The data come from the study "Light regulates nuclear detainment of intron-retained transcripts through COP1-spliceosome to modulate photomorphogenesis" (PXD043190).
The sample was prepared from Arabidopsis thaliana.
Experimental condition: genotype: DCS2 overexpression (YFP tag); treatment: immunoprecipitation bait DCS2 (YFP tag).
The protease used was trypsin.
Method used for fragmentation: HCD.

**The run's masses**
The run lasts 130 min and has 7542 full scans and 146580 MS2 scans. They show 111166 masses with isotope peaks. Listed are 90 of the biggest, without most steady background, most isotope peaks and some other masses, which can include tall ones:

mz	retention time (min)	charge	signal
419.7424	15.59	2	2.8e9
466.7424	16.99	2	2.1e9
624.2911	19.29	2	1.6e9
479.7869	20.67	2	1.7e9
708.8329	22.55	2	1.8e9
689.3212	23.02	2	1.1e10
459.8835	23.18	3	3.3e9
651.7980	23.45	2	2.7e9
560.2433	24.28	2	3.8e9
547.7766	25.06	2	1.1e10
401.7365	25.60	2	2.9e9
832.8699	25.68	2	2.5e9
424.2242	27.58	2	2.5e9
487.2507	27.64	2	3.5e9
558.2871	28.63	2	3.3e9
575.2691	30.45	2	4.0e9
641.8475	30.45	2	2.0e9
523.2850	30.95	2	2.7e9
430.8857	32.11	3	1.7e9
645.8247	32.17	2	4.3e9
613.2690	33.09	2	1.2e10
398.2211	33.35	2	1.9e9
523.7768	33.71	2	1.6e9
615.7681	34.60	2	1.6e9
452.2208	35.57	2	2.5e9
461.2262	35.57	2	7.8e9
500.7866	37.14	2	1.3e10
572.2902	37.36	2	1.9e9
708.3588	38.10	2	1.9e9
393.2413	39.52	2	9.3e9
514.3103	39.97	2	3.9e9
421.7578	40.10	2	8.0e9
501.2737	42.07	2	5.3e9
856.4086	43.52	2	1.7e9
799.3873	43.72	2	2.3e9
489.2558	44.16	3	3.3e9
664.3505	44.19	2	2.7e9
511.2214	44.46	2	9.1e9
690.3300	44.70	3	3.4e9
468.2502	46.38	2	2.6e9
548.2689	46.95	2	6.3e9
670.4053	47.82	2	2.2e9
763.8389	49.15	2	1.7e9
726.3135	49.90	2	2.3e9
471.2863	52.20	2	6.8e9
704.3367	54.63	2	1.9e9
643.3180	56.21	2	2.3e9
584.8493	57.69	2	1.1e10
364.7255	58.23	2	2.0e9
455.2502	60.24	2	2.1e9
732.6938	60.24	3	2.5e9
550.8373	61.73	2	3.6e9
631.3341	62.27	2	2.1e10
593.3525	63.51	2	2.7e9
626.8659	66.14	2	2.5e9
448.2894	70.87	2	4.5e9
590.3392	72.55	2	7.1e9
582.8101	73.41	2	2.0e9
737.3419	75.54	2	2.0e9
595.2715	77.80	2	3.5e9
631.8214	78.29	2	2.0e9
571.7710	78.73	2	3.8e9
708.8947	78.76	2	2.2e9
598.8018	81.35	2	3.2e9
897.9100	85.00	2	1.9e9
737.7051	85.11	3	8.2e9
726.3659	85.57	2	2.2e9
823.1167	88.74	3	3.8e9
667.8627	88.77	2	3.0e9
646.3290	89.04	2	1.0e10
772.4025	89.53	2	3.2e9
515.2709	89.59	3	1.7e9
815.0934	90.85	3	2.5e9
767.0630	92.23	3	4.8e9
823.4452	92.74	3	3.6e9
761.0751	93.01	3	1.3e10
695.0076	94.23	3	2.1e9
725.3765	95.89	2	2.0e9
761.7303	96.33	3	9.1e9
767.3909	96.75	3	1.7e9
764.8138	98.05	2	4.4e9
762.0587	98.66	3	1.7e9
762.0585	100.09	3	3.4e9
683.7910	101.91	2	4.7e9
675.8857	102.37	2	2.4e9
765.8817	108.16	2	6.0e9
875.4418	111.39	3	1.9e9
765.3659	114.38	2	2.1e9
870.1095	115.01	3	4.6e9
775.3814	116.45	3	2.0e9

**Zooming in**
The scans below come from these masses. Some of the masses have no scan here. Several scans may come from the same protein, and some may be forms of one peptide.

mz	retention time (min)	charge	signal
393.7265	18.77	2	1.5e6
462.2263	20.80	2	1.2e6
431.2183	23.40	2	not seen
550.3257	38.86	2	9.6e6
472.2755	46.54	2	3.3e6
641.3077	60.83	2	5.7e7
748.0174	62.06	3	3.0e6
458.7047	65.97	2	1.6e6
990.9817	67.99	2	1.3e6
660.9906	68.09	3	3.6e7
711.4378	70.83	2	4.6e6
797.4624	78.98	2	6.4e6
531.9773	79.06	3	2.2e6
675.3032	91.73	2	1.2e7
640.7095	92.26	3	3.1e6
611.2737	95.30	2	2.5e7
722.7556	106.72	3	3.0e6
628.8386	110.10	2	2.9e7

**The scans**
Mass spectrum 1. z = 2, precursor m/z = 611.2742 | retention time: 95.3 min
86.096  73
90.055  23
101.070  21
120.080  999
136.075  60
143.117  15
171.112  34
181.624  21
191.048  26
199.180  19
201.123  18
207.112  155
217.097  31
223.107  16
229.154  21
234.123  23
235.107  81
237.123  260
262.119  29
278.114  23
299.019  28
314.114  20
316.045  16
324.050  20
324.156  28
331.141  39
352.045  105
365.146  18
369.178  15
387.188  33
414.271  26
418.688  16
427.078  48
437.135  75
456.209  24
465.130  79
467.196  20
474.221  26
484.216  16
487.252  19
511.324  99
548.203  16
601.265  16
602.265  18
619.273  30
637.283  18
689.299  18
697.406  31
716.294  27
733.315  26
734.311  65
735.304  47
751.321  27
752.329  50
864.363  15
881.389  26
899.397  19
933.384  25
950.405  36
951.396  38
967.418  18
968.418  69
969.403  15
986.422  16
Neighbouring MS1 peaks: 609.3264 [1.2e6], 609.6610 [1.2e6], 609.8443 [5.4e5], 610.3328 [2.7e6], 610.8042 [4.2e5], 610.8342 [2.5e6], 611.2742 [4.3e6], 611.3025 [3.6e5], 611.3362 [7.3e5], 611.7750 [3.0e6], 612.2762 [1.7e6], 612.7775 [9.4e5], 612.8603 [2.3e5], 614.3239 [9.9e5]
Best candidate: LGTDSYNFSFA
Estimated probability: 99%
Alternatives: -
Peak assignments: Imm-L/I = 86.096, y(1) = 90.055, Imm-F = 120.080, Imm-Y = 136.075, a(2) = 143.117, b(2) = 171.112, int. FS-CO = 207.112, int. FS-H2O = 217.097, int. NF-CO = 234.123, int. FS = 235.107, y(2) = 237.123, int. NF = 262.119, int. YN = 278.114, y(3) = 324.156, int. SYN = 365.146, b(4)-H2O = 369.178, b(4) = 387.188, b(5)-H2O = 456.209, b(5) = 474.221, prec-H2O^2 = 602.265, b(6)-H2O = 619.273, b(6) = 637.283, b(7)-H2O = 733.315, b(7) = 751.321, b(9)-H2O = 967.418

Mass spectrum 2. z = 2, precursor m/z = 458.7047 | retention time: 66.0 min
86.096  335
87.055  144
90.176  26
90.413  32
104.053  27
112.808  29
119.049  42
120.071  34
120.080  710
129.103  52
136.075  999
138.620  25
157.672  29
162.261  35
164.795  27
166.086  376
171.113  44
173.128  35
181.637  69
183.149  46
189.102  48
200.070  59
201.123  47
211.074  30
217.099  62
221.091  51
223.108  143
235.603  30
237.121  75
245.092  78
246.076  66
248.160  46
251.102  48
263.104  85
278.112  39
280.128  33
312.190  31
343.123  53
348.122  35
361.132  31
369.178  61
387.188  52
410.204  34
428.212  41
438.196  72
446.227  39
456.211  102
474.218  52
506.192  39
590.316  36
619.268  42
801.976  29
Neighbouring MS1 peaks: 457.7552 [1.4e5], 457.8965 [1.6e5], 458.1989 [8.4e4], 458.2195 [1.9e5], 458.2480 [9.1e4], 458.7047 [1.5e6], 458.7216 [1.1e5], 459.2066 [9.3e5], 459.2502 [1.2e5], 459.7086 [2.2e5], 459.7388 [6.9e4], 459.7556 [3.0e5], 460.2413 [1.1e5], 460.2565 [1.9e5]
Relative to scan 1, the neutral mass is about 305.14 Da lighter. The peaks in common include that scan's b(2), b(4) and b(5).
Best candidate: LGTDSYNF
Estimated probability: 98%
Alternatives: -
Peak assignments: Imm-L/I = 86.096, Imm-N = 87.055, Imm-F = 120.080, Imm-Y = 136.075, y(1) = 166.086, b(2) = 171.113, int. SY-CO = 223.108, int. SY = 251.102, y(2)-NH3 = 263.104, int. YN = 278.112, y(2) = 280.128, int. GTDS = 361.132, b(4)-H2O = 369.178, b(4) = 387.188, a(5) = 446.227, b(5)-H2O = 456.211, b(5) = 474.218, b(6)-H2O = 619.268

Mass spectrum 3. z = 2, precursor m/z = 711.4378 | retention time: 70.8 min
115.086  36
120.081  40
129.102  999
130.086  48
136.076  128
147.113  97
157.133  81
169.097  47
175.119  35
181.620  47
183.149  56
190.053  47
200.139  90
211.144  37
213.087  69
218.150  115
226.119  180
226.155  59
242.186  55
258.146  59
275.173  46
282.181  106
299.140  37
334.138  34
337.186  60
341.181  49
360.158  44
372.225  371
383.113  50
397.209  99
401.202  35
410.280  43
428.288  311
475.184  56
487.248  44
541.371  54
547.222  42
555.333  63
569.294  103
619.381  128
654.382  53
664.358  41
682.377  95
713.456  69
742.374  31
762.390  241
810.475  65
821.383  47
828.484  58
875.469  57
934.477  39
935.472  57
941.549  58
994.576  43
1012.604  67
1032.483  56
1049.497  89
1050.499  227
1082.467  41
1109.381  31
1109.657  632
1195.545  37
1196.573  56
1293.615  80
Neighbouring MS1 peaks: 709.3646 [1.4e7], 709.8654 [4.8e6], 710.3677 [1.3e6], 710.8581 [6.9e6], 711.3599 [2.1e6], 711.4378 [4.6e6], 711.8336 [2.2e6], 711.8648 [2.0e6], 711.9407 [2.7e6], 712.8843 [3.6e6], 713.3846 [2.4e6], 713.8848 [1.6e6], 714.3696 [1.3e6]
Best candidate: ALKPALDTALPIAK
Estimated probability: 99%
Alternatives: -
Peak assignments: y(1)-H2O = 129.102, y(1)-NH3 = 130.086, y(1) = 147.113, a(2) = 157.133, y(2)-H2O = 200.139, y(2) = 218.150, int. PAL = 282.181, int. PALD = 397.209, int. ALDT = 401.202, b(4) = 410.280, y(4) = 428.288, y(5) = 541.371, y(11)^2 = 555.333, int. PALDTA = 569.294, y(12)^2 = 619.381, y(7) = 713.456, b(8) = 810.475, y(8) = 828.484, y(10) = 1012.604, y(11) = 1109.657

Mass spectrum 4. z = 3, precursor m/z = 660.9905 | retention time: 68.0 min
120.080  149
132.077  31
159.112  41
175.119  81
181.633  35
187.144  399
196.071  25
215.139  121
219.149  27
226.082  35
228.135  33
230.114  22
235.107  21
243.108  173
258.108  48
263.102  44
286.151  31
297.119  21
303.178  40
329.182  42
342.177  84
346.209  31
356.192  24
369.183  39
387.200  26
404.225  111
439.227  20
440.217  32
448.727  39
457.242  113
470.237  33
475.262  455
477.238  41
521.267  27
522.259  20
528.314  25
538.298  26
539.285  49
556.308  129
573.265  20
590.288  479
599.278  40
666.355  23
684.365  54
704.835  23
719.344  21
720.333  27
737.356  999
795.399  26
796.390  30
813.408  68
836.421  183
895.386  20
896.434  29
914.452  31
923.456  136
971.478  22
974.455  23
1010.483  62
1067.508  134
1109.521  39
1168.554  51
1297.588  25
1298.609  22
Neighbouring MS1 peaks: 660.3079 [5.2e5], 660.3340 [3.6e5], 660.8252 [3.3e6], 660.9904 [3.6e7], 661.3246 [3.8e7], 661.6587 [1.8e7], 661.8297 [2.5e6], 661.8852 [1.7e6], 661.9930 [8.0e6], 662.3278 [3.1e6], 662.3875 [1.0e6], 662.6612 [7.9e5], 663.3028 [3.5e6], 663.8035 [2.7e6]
Best candidate: TINQVQETGSSVFDATQR
Estimated probability: 99%
Alternatives: -
Peak assignments: Imm-F = 120.080, y(1) = 175.119, a(2) = 187.144, b(2) = 215.139, int. IN = 228.135, int. TQ = 230.114, int. FD-CO = 235.107, int. NQ = 243.108, int. QE = 258.108, int. FD = 263.102, y(2)-NH3 = 286.151, y(2) = 303.178, b(3) = 329.182, int. NQV = 342.177, int. INQ = 356.192, y(6)^2 = 369.183, y(3)-NH3 = 387.200, y(3) = 404.225, b(4)-H2O = 439.227, b(4)-NH3 = 440.217, b(4) = 457.242, int. NQVQ = 470.237, y(4) = 475.262, a(5) = 528.314, b(5)-H2O = 538.298, b(5)-NH3 = 539.285, b(5) = 556.308, y(5)-NH3 = 573.265, y(5) = 590.288, b(6)-H2O = 666.355, b(6) = 684.365, y(6)-H2O = 719.344, y(6)-NH3 = 720.333, y(6) = 737.356, b(7)-H2O = 795.399, b(7) = 813.408, y(7) = 836.421, b(8) = 914.452, y(8) = 923.456, b(9) = 971.478, y(9) = 1010.483, y(10) = 1067.508, y(11) = 1168.554, y(12) = 1297.588

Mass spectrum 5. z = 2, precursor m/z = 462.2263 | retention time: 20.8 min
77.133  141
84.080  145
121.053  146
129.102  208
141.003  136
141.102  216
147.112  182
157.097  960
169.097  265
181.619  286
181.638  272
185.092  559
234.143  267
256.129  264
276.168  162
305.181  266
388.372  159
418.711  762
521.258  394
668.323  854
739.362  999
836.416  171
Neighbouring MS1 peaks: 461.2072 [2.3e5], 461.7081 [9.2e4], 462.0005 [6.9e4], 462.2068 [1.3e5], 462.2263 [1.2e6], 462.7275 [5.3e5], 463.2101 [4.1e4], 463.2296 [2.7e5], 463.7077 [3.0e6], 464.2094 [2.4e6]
Best candidate: SPAFSEASK
Estimated probability: 99%
Alternatives: -
Peak assignments: Imm-K-NH3 = 84.080, y(1)-H2O = 129.102, int. PA-CO = 141.102, y(1) = 147.112, a(2) = 157.097, int. PA = 169.097, b(2) = 185.092, y(2) = 234.143, b(3) = 256.129, y(3) = 305.181, y(8)^2 = 418.711, y(5) = 521.258, y(6) = 668.323, y(7) = 739.362, y(8) = 836.416

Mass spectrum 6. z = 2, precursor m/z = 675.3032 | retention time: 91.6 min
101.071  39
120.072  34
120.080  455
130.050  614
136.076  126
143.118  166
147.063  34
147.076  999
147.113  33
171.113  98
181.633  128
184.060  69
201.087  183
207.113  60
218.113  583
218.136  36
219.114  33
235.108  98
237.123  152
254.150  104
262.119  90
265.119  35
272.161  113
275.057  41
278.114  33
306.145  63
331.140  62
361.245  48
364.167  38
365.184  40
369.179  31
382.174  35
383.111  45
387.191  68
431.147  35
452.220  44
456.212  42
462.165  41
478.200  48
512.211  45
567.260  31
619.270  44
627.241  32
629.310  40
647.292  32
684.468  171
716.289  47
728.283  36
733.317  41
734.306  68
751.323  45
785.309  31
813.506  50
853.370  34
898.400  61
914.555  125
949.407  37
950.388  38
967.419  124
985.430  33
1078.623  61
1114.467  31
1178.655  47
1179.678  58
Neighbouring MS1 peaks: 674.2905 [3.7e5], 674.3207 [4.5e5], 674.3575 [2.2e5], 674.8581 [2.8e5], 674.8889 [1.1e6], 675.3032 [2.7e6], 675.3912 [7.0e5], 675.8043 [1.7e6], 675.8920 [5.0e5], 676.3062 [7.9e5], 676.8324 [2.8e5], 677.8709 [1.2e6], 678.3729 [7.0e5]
Compared with scan 1, the neutral mass is about 128.06 Da heavier. The peaks in common include scan 1's b(2), b(4) and b(7). Moved by the same mass: that scan's y(1) to 218.113 (y(2) here), y(2) to 365.184 (y(3) here), y(3) to 452.220 (y(4) here).
Best candidate: LGTDSYNFSFAQ
Estimated probability: 99%
Alternatives: -
Peak assignments: Imm-Q = 101.071, Imm-F = 120.080, y(1)-NH3 = 130.050, Imm-Y = 136.076, a(2) = 143.118, y(1) = 147.076, b(2) = 171.113, y(2)-NH3 = 201.087, int. FS-CO = 207.113, y(2) = 218.113, int. FA = 219.114, int. FS = 235.108, b(3)-H2O = 254.150, int. NF = 262.119, b(3) = 272.161, int. YN = 278.114, int. SFA = 306.145, int. FSF-H2O = 364.167, y(3) = 365.184, b(4)-H2O = 369.179, int. FSF = 382.174, b(4) = 387.191, y(4) = 452.220, b(5)-H2O = 456.212, int. SYNF = 512.211, b(6)-H2O = 619.270, b(7)-H2O = 733.317, b(7)-NH3 = 734.306, b(7) = 751.323, b(8) = 898.400, b(9)-H2O = 967.419, b(9) = 985.430, b(10)-H2O = 1114.467

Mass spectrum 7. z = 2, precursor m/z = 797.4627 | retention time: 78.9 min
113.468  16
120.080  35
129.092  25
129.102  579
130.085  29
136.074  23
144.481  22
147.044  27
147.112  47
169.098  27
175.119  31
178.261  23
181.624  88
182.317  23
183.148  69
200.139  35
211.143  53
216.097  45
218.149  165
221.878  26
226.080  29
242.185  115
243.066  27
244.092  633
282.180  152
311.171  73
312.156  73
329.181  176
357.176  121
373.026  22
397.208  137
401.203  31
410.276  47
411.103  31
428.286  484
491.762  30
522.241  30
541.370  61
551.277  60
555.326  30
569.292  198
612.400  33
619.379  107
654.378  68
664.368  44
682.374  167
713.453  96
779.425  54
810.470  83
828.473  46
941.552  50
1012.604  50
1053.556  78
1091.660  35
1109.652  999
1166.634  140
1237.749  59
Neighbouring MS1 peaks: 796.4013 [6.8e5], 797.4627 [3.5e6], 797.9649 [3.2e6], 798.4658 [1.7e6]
Against scan 3, the neutral mass is about 172.05 Da heavier. The peaks in common include scan 3's y(4), y(5), y(7), y(8), y(10), y(11), y(11)^2 and y(12)^2.
Best candidate: GDALKPALDTALPIAK
Estimated probability: 99%
Alternatives: -
Peak assignments: y(1)-H2O = 129.102, y(1)-NH3 = 130.085, y(1) = 147.112, int. PA = 169.098, int. LP-CO = 183.148, y(2)-H2O = 200.139, int. LP = 211.143, a(3) = 216.097, y(2) = 218.149, b(3)-H2O = 226.080, int. LK = 242.185, b(3) = 244.092, int. PAL = 282.180, a(4) = 329.181, b(4) = 357.176, int. PALD = 397.208, int. ALDT = 401.203, y(4)-H2O = 410.276, y(4) = 428.286, b(10)^2 = 491.762, y(5) = 541.370, y(11)^2 = 555.326, int. PALDTA = 569.292, y(6) = 612.400, y(12)^2 = 619.379, y(7) = 713.453, y(8)-H2O = 810.470, y(8) = 828.473, y(9) = 941.552, y(10) = 1012.604, b(11) = 1053.556, y(11) = 1109.652, b(12) = 1166.634, y(12) = 1237.749

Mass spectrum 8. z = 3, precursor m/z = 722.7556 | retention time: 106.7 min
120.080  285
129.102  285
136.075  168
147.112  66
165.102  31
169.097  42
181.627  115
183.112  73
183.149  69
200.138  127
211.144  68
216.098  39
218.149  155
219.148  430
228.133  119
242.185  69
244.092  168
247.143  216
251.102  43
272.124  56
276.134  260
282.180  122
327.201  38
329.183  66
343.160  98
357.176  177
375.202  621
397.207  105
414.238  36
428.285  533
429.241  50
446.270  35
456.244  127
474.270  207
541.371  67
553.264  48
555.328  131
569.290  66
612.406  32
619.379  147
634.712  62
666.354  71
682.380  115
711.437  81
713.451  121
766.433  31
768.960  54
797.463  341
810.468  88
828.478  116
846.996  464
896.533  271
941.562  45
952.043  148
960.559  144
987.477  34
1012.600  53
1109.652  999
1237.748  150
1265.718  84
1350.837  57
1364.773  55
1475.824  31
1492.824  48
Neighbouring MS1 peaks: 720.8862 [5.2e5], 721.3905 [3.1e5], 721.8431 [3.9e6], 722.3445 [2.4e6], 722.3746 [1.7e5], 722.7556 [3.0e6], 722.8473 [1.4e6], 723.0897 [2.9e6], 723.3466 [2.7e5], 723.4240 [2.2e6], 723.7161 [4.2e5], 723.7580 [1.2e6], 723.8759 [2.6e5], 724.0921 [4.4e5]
Against scan 7, this peptide measures about 572.33 Da heavier. The peaks in common include that scan's y(7), y(8), y(9), y(10), y(11), y(11)^2, y(12) and y(12)^2.
Best candidate: VFQVVGDALKPALDTALPIAK
Estimated probability: 99%
Alternatives: -
Peak assignments: Imm-F = 120.080, y(1)-H2O = 129.102, y(1) = 147.112, int. PA = 169.097, int. LP-CO = 183.149, y(2)-H2O = 200.138, int. LP = 211.144, y(2) = 218.149, a(2) = 219.148, int. QV = 228.133, int. LK = 242.185, int. GDA = 244.092, b(2) = 247.143, int. VGD = 272.124, int. FQ = 276.134, int. PAL = 282.180, int. QVV = 327.201, int. VGDA = 343.160, int. GDAL = 357.176, b(3) = 375.202, int. PALD = 397.207, y(4) = 428.285, b(4) = 474.270, y(5) = 541.371, y(11)^2 = 555.328, int. PALDTA = 569.290, y(6) = 612.406, y(12)^2 = 619.379, y(14)^2 = 711.437, y(7) = 713.451, y(16)^2 = 797.463, y(8)-H2O = 810.468, y(8) = 828.478, y(17)^2 = 846.996, y(18)^2 = 896.533, y(9) = 941.562, y(19)-NH3^2 = 952.043, y(19)^2 = 960.559, y(10) = 1012.600, y(11) = 1109.652, y(12) = 1237.748, y(13) = 1350.837

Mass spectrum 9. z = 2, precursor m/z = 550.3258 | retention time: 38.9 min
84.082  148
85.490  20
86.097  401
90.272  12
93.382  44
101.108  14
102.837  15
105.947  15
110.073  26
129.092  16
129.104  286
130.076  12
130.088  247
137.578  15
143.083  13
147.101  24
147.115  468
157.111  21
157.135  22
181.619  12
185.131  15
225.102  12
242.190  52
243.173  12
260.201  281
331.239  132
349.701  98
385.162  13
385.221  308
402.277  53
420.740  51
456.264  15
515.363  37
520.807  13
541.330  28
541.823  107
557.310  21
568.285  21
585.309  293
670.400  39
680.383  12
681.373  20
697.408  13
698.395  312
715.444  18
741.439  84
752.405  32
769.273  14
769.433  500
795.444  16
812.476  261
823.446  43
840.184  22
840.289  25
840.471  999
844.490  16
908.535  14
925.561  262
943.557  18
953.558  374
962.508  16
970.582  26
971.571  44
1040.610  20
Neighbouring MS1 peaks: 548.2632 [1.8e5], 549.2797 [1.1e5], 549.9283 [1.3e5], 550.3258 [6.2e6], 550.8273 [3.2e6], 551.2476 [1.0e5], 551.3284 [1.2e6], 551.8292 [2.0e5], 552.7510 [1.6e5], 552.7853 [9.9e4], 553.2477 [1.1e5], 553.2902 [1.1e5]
Best candidate: RVEAEIAALK
Estimated probability: 99%
Alternatives: -
Peak assignments: Imm-K-NH3 = 84.082, Imm-L/I = 86.097, Imm-K = 101.108, y(1)-H2O = 129.104, y(1)-NH3 = 130.088, int. AA = 143.083, y(1) = 147.115, int. IA-CO = 157.135, int. IA = 185.131, y(2)-H2O = 242.190, y(2)-NH3 = 243.173, y(2) = 260.201, y(3) = 331.239, b(6)^2 = 349.701, b(3) = 385.221, y(4) = 402.277, b(8)^2 = 420.740, b(4) = 456.264, y(5) = 515.363, prec-H2O^2 = 541.330, prec-NH3^2 = 541.823, a(5) = 557.310, b(5)-NH3 = 568.285, b(5) = 585.309, a(6) = 670.400, b(6)-H2O = 680.383, b(6)-NH3 = 681.373, b(6) = 698.395, y(7) = 715.444, a(7) = 741.439, b(7)-NH3 = 752.405, b(7) = 769.433, a(8) = 812.476, b(8)-NH3 = 823.446, b(8) = 840.471, y(8) = 844.490, a(9) = 925.561, y(9) = 943.557, b(9) = 953.558

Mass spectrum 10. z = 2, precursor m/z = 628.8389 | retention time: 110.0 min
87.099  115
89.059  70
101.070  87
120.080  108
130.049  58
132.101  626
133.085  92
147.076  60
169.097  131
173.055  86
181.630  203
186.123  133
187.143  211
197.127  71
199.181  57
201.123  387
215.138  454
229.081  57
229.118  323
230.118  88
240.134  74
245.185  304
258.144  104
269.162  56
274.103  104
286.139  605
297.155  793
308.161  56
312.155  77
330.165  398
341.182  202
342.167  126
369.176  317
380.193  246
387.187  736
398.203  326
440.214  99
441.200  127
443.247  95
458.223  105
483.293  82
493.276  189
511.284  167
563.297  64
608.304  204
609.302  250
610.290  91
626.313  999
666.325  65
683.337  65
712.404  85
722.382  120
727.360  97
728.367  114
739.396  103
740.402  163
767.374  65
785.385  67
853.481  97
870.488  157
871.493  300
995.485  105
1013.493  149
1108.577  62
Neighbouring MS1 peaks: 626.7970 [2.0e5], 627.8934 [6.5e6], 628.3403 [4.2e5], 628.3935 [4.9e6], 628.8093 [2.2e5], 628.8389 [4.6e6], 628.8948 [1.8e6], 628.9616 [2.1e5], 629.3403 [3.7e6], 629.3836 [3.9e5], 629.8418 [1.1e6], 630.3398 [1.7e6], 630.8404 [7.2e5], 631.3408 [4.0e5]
Best candidate: GDLTPAQTLDLL
Estimated probability: 98%
Alternatives: -
Peak assignments: Imm-Q = 101.070, y(1) = 132.101, b(2) = 173.055, y(2) = 245.185, a(3) = 258.144, b(3) = 286.139, int. PAQ = 297.155, int. DLT-H2O = 312.155, int. DLT = 330.165, b(4)-H2O = 369.176, b(4) = 387.187, int. TPAQ = 398.203, int. TLDL = 443.247, int. QTLD = 458.223, int. PAQTL = 511.284, int. PAQTLD = 626.313, b(7) = 683.337, y(8) = 870.488

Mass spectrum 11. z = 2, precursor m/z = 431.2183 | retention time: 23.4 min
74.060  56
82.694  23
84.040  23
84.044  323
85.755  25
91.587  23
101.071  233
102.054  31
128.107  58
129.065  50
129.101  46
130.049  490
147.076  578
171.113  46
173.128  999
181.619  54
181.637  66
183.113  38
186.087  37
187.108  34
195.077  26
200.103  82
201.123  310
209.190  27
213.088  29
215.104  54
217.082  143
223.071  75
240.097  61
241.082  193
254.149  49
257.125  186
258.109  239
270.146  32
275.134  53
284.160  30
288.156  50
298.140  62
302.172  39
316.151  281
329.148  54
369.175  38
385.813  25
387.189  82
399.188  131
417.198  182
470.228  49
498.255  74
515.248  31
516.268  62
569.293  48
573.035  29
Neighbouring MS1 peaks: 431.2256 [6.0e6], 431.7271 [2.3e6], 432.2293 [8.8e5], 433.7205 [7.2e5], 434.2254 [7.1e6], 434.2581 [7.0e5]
Best candidate: TVTDVAQQ
Estimated probability: 99%
Alternatives: -
Peak assignments: a(1) = 74.060, Imm-Q-NH3 = 84.044, Imm-Q = 101.071, y(1)-H2O = 129.065, y(1)-NH3 = 130.049, y(1) = 147.076, int. VA = 171.113, a(2) = 173.128, b(2)-H2O = 183.113, int. DV-CO = 187.108, int. AQ = 200.103, b(2) = 201.123, int. DV = 215.104, int. TD = 217.082, y(2)-H2O = 257.125, y(2)-NH3 = 258.109, y(2) = 275.134, b(3)-H2O = 284.160, int. VTD-H2O = 298.140, b(3) = 302.172, int. VTD = 316.151, y(3)-NH3 = 329.148, int. TDVA = 387.189, b(4)-H2O = 399.188, b(4) = 417.198, b(5)-H2O = 498.255, b(5) = 516.268, b(6)-H2O = 569.293

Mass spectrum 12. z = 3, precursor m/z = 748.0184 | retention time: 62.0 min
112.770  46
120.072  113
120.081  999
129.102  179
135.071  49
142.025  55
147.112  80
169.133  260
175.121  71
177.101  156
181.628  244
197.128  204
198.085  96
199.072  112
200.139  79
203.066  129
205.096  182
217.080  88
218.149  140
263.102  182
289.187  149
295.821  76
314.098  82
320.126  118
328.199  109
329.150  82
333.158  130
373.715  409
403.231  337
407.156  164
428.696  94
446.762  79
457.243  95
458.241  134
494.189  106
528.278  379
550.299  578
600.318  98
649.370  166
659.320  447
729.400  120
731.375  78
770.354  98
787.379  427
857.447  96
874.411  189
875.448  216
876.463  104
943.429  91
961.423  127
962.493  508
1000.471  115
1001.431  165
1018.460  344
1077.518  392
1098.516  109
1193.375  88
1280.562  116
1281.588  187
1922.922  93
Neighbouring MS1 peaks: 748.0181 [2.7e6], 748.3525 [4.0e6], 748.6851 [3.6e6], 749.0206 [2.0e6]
Best candidate: KAQEAMQSSGFDSEPVFNAAK
Estimated probability: 99%
Alternatives: -
Peak assignments: Imm-F = 120.081, y(1)-H2O = 129.102, y(1) = 147.112, int. PV-CO = 169.133, int. GF-CO = 177.101, int. PV = 197.128, int. SE-H2O = 199.072, b(2) = 200.139, int. DS = 203.066, int. GF = 205.096, int. SE = 217.080, y(2) = 218.149, int. FD = 263.102, y(3) = 289.187, int. GFD = 320.126, b(3) = 328.199, int. FNA = 333.158, y(7)^2 = 373.715, y(4) = 403.231, int. SGFD = 407.156, b(8)-H2O^2 = 428.696, b(4) = 457.243, int. PVFN = 458.241, b(5) = 528.278, y(5) = 550.299, int. PVFNAA = 600.318, y(6) = 649.370, b(6) = 659.320, y(7)-NH3 = 729.400, b(7)-NH3 = 770.354, b(7) = 787.379, y(8)-H2O = 857.447, b(8) = 874.411, y(8) = 875.448, b(9)-H2O = 943.429, b(9) = 961.423, y(9) = 962.493, b(10)-H2O = 1000.471, b(10)-NH3 = 1001.431, b(10) = 1018.460, y(10) = 1077.518, b(12) = 1280.562, y(12) = 1281.588

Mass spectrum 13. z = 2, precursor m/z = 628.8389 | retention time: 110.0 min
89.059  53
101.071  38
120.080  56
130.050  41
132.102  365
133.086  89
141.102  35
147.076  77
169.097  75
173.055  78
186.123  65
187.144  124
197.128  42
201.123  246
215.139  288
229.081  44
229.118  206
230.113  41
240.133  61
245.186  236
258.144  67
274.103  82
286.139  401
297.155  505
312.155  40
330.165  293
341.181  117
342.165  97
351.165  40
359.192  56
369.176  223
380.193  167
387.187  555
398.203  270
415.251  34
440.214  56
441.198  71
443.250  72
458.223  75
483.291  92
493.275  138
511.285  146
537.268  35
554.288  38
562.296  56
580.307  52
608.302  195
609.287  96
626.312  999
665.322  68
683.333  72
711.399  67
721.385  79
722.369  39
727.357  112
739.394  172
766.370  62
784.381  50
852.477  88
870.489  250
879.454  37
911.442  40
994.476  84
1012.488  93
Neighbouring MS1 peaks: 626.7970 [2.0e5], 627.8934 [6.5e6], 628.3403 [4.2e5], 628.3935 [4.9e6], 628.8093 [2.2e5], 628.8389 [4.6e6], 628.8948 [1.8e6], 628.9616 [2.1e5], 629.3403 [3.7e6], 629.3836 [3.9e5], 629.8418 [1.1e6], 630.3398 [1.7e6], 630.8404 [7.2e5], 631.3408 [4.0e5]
Same precursor as scan 10 and at about the same time. Shared peaks include that scan's b(2), b(3), b(4), b(7), y(1), y(2) and y(8).
Best candidate: GDLTPAQTLDLL
Estimated probability: 99%
Alternatives: -
Peak assignments: Imm-Q = 101.071, y(1) = 132.102, b(2) = 173.055, y(2) = 245.186, a(3) = 258.144, b(3) = 286.139, int. PAQ = 297.155, int. DLT-H2O = 312.155, int. DLT = 330.165, a(4) = 359.192, b(4)-H2O = 369.176, b(4) = 387.187, int. TPAQ = 398.203, int. TLDL = 443.250, int. QTLD = 458.223, int. PAQTL = 511.285, b(6)-H2O = 537.268, int. PAQTLD = 626.312, b(7)-H2O = 665.322, b(7) = 683.333, b(8)-H2O = 766.370, b(8) = 784.381, y(8)-H2O = 852.477, y(8) = 870.489, b(9)-H2O = 879.454, b(10)-H2O = 994.476, b(10) = 1012.488

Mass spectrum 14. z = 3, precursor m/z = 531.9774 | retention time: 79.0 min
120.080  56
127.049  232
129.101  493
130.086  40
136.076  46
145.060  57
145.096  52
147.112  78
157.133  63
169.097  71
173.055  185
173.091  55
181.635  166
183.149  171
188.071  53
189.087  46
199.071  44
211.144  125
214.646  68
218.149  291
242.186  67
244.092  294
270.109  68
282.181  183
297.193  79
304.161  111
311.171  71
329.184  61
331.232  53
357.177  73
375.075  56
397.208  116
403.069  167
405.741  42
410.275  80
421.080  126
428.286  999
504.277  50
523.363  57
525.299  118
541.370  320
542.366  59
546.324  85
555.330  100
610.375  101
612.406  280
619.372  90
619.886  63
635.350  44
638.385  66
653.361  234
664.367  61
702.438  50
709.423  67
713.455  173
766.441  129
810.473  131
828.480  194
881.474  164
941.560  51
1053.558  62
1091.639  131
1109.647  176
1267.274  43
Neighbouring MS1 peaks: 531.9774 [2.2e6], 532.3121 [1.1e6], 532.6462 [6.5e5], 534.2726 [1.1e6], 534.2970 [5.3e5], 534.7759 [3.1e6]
The same neutral mass as scan 7, in a different charge state and at about the same time. Shared peaks include that scan's y(5), y(6), y(7), y(8), y(9), y(11), y(11)^2 and y(12)^2.
Best candidate: GDALKPALDTALPIAK
Estimated probability: 99%
Alternatives: -
Peak assignments: y(1)-H2O = 129.101, y(1)-NH3 = 130.086, a(2) = 145.060, int. TA-CO = 145.096, y(1) = 147.112, int. PA = 169.097, b(2) = 173.055, int. TA = 173.091, int. LP-CO = 183.149, int. LP = 211.144, y(4)^2 = 214.646, y(2) = 218.149, int. LK = 242.186, b(3) = 244.092, int. PAL = 282.181, int. KPA = 297.193, y(3) = 331.232, b(4) = 357.177, int. PALD = 397.208, y(8)-H2O^2 = 405.741, y(4)-H2O = 410.275, y(4) = 428.286, y(5) = 541.370, y(11)-H2O^2 = 546.324, y(11)^2 = 555.330, y(12)-H2O^2 = 610.375, y(6) = 612.406, y(12)^2 = 619.372, b(7)-H2O = 635.350, b(7) = 653.361, y(14)-H2O^2 = 702.438, y(7) = 713.455, b(8) = 766.441, y(8)-H2O = 810.473, y(8) = 828.480, b(9) = 881.474, y(9) = 941.560, b(11) = 1053.558, y(11)-H2O = 1091.639, y(11) = 1109.647

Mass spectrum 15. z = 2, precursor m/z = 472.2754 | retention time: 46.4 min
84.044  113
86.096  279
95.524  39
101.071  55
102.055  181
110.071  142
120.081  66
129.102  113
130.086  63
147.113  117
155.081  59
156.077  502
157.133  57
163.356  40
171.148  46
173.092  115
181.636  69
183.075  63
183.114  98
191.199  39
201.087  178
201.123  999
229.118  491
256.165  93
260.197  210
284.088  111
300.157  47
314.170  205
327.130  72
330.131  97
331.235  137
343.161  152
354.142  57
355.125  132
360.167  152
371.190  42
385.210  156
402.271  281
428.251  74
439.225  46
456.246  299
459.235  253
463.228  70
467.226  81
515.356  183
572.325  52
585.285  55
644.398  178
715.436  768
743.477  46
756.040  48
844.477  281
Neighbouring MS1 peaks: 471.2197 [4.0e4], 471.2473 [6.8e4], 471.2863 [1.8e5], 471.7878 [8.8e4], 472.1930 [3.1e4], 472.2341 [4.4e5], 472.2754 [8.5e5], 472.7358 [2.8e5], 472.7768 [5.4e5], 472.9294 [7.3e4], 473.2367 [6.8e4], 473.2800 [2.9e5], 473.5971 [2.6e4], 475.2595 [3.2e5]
Relative to scan 9, the neutral mass is about 156.10 Da lighter. Shared peaks include scan 9's y(1), y(2), y(3), y(4), y(5), y(7) and y(8). Shifted by that mass: that scan's b(3) to 229.118 (b(2) here), b(4) to 300.157 (b(3) here).
Best candidate: VEAEIAALK
Estimated probability: 99%
Alternatives: -
Peak assignments: Imm-E-H2O = 84.044, Imm-L/I = 86.096, Imm-E = 102.055, y(1)-H2O = 129.102, y(1)-NH3 = 130.086, y(1) = 147.113, int. EA-CO = 173.092, int. EA-H2O = 183.075, int. EA = 201.087, a(2) = 201.123, b(2) = 229.118, int. IAA = 256.165, y(2) = 260.197, b(3) = 300.157, int. AEI = 314.170, int. EAE = 330.131, y(3) = 331.235, int. AEIA = 385.210, y(4) = 402.271, y(5) = 515.356, y(6) = 644.398, y(7) = 715.436, y(8) = 844.477

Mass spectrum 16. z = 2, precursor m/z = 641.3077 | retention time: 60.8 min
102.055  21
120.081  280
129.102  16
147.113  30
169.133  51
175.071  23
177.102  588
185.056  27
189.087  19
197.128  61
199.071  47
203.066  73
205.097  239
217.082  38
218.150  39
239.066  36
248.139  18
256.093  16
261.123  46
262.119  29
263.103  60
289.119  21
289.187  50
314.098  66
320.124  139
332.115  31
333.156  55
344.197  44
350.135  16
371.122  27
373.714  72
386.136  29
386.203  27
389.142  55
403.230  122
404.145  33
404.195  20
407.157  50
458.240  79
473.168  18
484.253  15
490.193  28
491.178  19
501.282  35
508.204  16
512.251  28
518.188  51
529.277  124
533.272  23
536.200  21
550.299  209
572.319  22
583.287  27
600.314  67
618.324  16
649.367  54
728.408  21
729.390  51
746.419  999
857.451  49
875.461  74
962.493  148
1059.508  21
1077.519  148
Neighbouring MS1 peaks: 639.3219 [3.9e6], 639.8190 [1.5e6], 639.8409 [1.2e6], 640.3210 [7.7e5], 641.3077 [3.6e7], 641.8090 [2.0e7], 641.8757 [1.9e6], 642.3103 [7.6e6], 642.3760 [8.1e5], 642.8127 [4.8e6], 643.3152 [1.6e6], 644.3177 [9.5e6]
Compared with scan 12, the neutral mass is about 960.43 Da lighter. Shared peaks include scan 12's y(3), y(4), y(5), y(6), y(7)^2, y(8), y(9) and y(10). Moved by the same mass: that scan's b(12) to 320.124 (b(3) here).
Best candidate: GFDSEPVFNAAK
Estimated probability: 99%
Alternatives: -
Peak assignments: Imm-E = 102.055, Imm-F = 120.081, y(1)-H2O = 129.102, y(1) = 147.113, int. PV-CO = 169.133, int. DS-CO = 175.071, a(2) = 177.102, int. DS-H2O = 185.056, int. SE-CO = 189.087, int. PV = 197.128, int. SE-H2O = 199.071, int. DS = 203.066, b(2) = 205.097, int. SE = 217.082, y(2) = 218.150, int. FN = 262.119, int. FD = 263.103, y(3) = 289.187, b(3) = 320.124, int. FNA = 333.156, int. PVF = 344.197, int. FDS = 350.135, y(7)^2 = 373.714, y(4)-NH3 = 386.203, b(4)-H2O = 389.142, y(4) = 403.230, int. FNAA = 404.195, b(4) = 407.157, int. PVFN = 458.240, a(5) = 508.204, b(5)-H2O = 518.188, int. PVFNA = 529.277, y(5)-NH3 = 533.272, b(5) = 536.200, y(5) = 550.299, int. PVFNAA = 600.314, y(6) = 649.367, y(7)-NH3 = 729.390, y(7) = 746.419, y(8)-H2O = 857.451, y(8) = 875.461, y(9) = 962.493, y(10)-H2O = 1059.508, y(10) = 1077.519

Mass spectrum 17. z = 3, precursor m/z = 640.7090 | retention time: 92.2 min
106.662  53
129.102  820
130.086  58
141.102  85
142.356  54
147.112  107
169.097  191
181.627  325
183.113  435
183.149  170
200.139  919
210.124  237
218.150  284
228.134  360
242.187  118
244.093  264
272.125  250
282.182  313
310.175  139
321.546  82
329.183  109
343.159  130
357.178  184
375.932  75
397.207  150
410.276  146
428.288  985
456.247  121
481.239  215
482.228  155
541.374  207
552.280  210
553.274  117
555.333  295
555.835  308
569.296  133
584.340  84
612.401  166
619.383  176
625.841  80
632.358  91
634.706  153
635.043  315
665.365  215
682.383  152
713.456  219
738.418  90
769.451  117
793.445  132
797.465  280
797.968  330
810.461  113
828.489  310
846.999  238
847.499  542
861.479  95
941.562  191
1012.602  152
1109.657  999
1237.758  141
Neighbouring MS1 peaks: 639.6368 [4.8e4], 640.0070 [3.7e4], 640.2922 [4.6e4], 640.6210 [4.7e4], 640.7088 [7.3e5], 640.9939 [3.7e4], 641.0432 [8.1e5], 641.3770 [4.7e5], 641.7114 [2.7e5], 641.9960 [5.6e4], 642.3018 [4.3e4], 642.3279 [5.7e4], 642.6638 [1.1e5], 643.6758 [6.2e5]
Relative to scan 8, the neutral mass is about 246.14 Da lighter. Shared peaks include scan 8's y(9), y(10), y(11), y(11)^2, y(12), y(12)^2, y(16)^2 and y(17)^2. Shifted by that mass: that scan's b(4) to 228.134 (b(2) here).
Best candidate: QVVGDALKPALDTALPIAK
Estimated probability: 99%
Alternatives: -
Peak assignments: y(1)-H2O = 129.102, y(1)-NH3 = 130.086, int. PA-CO = 141.102, y(1) = 147.112, int. PA = 169.097, a(2) = 200.139, b(2)-H2O = 210.124, y(2) = 218.150, b(2) = 228.134, int. LK = 242.187, int. GDA = 244.093, int. VGD = 272.125, int. PAL = 282.182, b(3)-NH3 = 310.175, int. VGDA = 343.159, int. GDAL = 357.178, int. PALD = 397.207, y(4)-H2O = 410.276, y(4) = 428.288, b(5)-H2O = 481.239, b(5)-NH3 = 482.228, y(5) = 541.374, b(6)-H2O = 552.280, y(11)^2 = 555.333, y(11)^2+i = 555.835, int. PALDTA = 569.296, y(6) = 612.401, y(12)^2 = 619.383, prec-H2O^3 = 634.706, prec-NH3^3 = 635.043, b(7)-H2O = 665.365, y(7) = 713.456, b(15)-NH3^2 = 738.418, y(16)^2 = 797.465, y(16)^2+i = 797.968, y(8) = 828.489, y(17)^2 = 846.999, y(9) = 941.562, y(10) = 1012.602, y(11) = 1109.657, y(12) = 1237.758

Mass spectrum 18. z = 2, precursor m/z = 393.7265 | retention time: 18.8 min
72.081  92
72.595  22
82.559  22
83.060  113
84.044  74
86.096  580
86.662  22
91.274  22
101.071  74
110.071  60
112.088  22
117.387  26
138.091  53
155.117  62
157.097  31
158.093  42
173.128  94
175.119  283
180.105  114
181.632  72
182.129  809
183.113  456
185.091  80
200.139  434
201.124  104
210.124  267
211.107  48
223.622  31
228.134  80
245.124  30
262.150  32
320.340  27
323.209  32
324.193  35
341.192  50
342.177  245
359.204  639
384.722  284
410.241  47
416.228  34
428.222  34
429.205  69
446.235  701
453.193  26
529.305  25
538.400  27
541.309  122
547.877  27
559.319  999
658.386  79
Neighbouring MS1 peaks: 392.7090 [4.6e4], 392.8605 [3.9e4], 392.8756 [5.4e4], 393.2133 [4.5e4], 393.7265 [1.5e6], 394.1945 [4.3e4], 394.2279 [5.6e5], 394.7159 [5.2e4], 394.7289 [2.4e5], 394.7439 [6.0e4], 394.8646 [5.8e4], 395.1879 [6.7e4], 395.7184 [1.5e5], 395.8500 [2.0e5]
Best candidate: QVLSPSR
Estimated probability: 99%
Alternatives: -
Peak assignments: Imm-V = 72.081, Imm-Q-NH3 = 84.044, Imm-L/I = 86.096, a(1) = 101.071, Imm-R-NH3 = 112.088, int. SP-CO = 157.097, y(1)-NH3 = 158.093, int. LS-CO = 173.128, y(1) = 175.119, int. LS-H2O = 183.113, int. SP = 185.091, a(2) = 200.139, int. LS = 201.124, b(2)-H2O = 210.124, b(2)-NH3 = 211.107, y(4)^2 = 223.622, b(2) = 228.134, y(2)-NH3 = 245.124, y(2) = 262.150, b(3)-H2O = 323.209, b(3)-NH3 = 324.193, y(3)-H2O = 341.192, y(3)-NH3 = 342.177, y(3) = 359.204, prec-H2O^2 = 384.722, b(4)-H2O = 410.241, y(4)-H2O = 428.222, y(4)-NH3 = 429.205, y(4) = 446.235, y(5)-H2O = 541.309, y(5) = 559.319, y(6) = 658.386

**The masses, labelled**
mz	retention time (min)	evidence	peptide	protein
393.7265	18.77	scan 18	QVLSPSR	CAS
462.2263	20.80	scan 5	SPAFSEASK	CAS
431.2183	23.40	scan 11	TVTDVAQQ	CAS
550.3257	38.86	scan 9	RVEAEIAALK	CAS
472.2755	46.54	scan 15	VEAEIAALK	CAS (or a close relative)
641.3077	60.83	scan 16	GFDSEPVFNAAK	CAS
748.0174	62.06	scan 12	KAQEAMQSSGFDSEPVFNAAK	CAS
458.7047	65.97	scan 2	LGTDSYNF	CAS
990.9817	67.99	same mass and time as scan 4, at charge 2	TINQVQETGSSVFDATQR	CAS
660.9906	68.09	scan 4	TINQVQETGSSVFDATQR	CAS
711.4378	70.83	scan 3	ALKPALDTALPIAK	CAS
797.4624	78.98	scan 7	GDALKPALDTALPIAK	CAS
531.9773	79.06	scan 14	GDALKPALDTALPIAK	CAS
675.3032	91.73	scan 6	LGTDSYNFSFAQ	CAS
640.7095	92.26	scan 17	QVVGDALKPALDTALPIAK	CAS
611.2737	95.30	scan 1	LGTDSYNFSFA	CAS
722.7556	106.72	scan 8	VFQVVGDALKPALDTALPIAK	CAS
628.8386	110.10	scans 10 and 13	GDLTPAQTLDLL	CAS

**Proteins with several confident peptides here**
- Scans 1, 2, 3, 4, 5, 6, 7, 8, 9, 10, 11, 12, 13, 14, 15, 16, 17 and 18: 16 peptides of Calcium sensing receptor, chloroplastic (CAS, Q9FN48). These scans cover residues 76-114, 125-162, 219-230, 283-292 and 348-365 of its 387 residues. 1 of the peptides could also come from a close relative.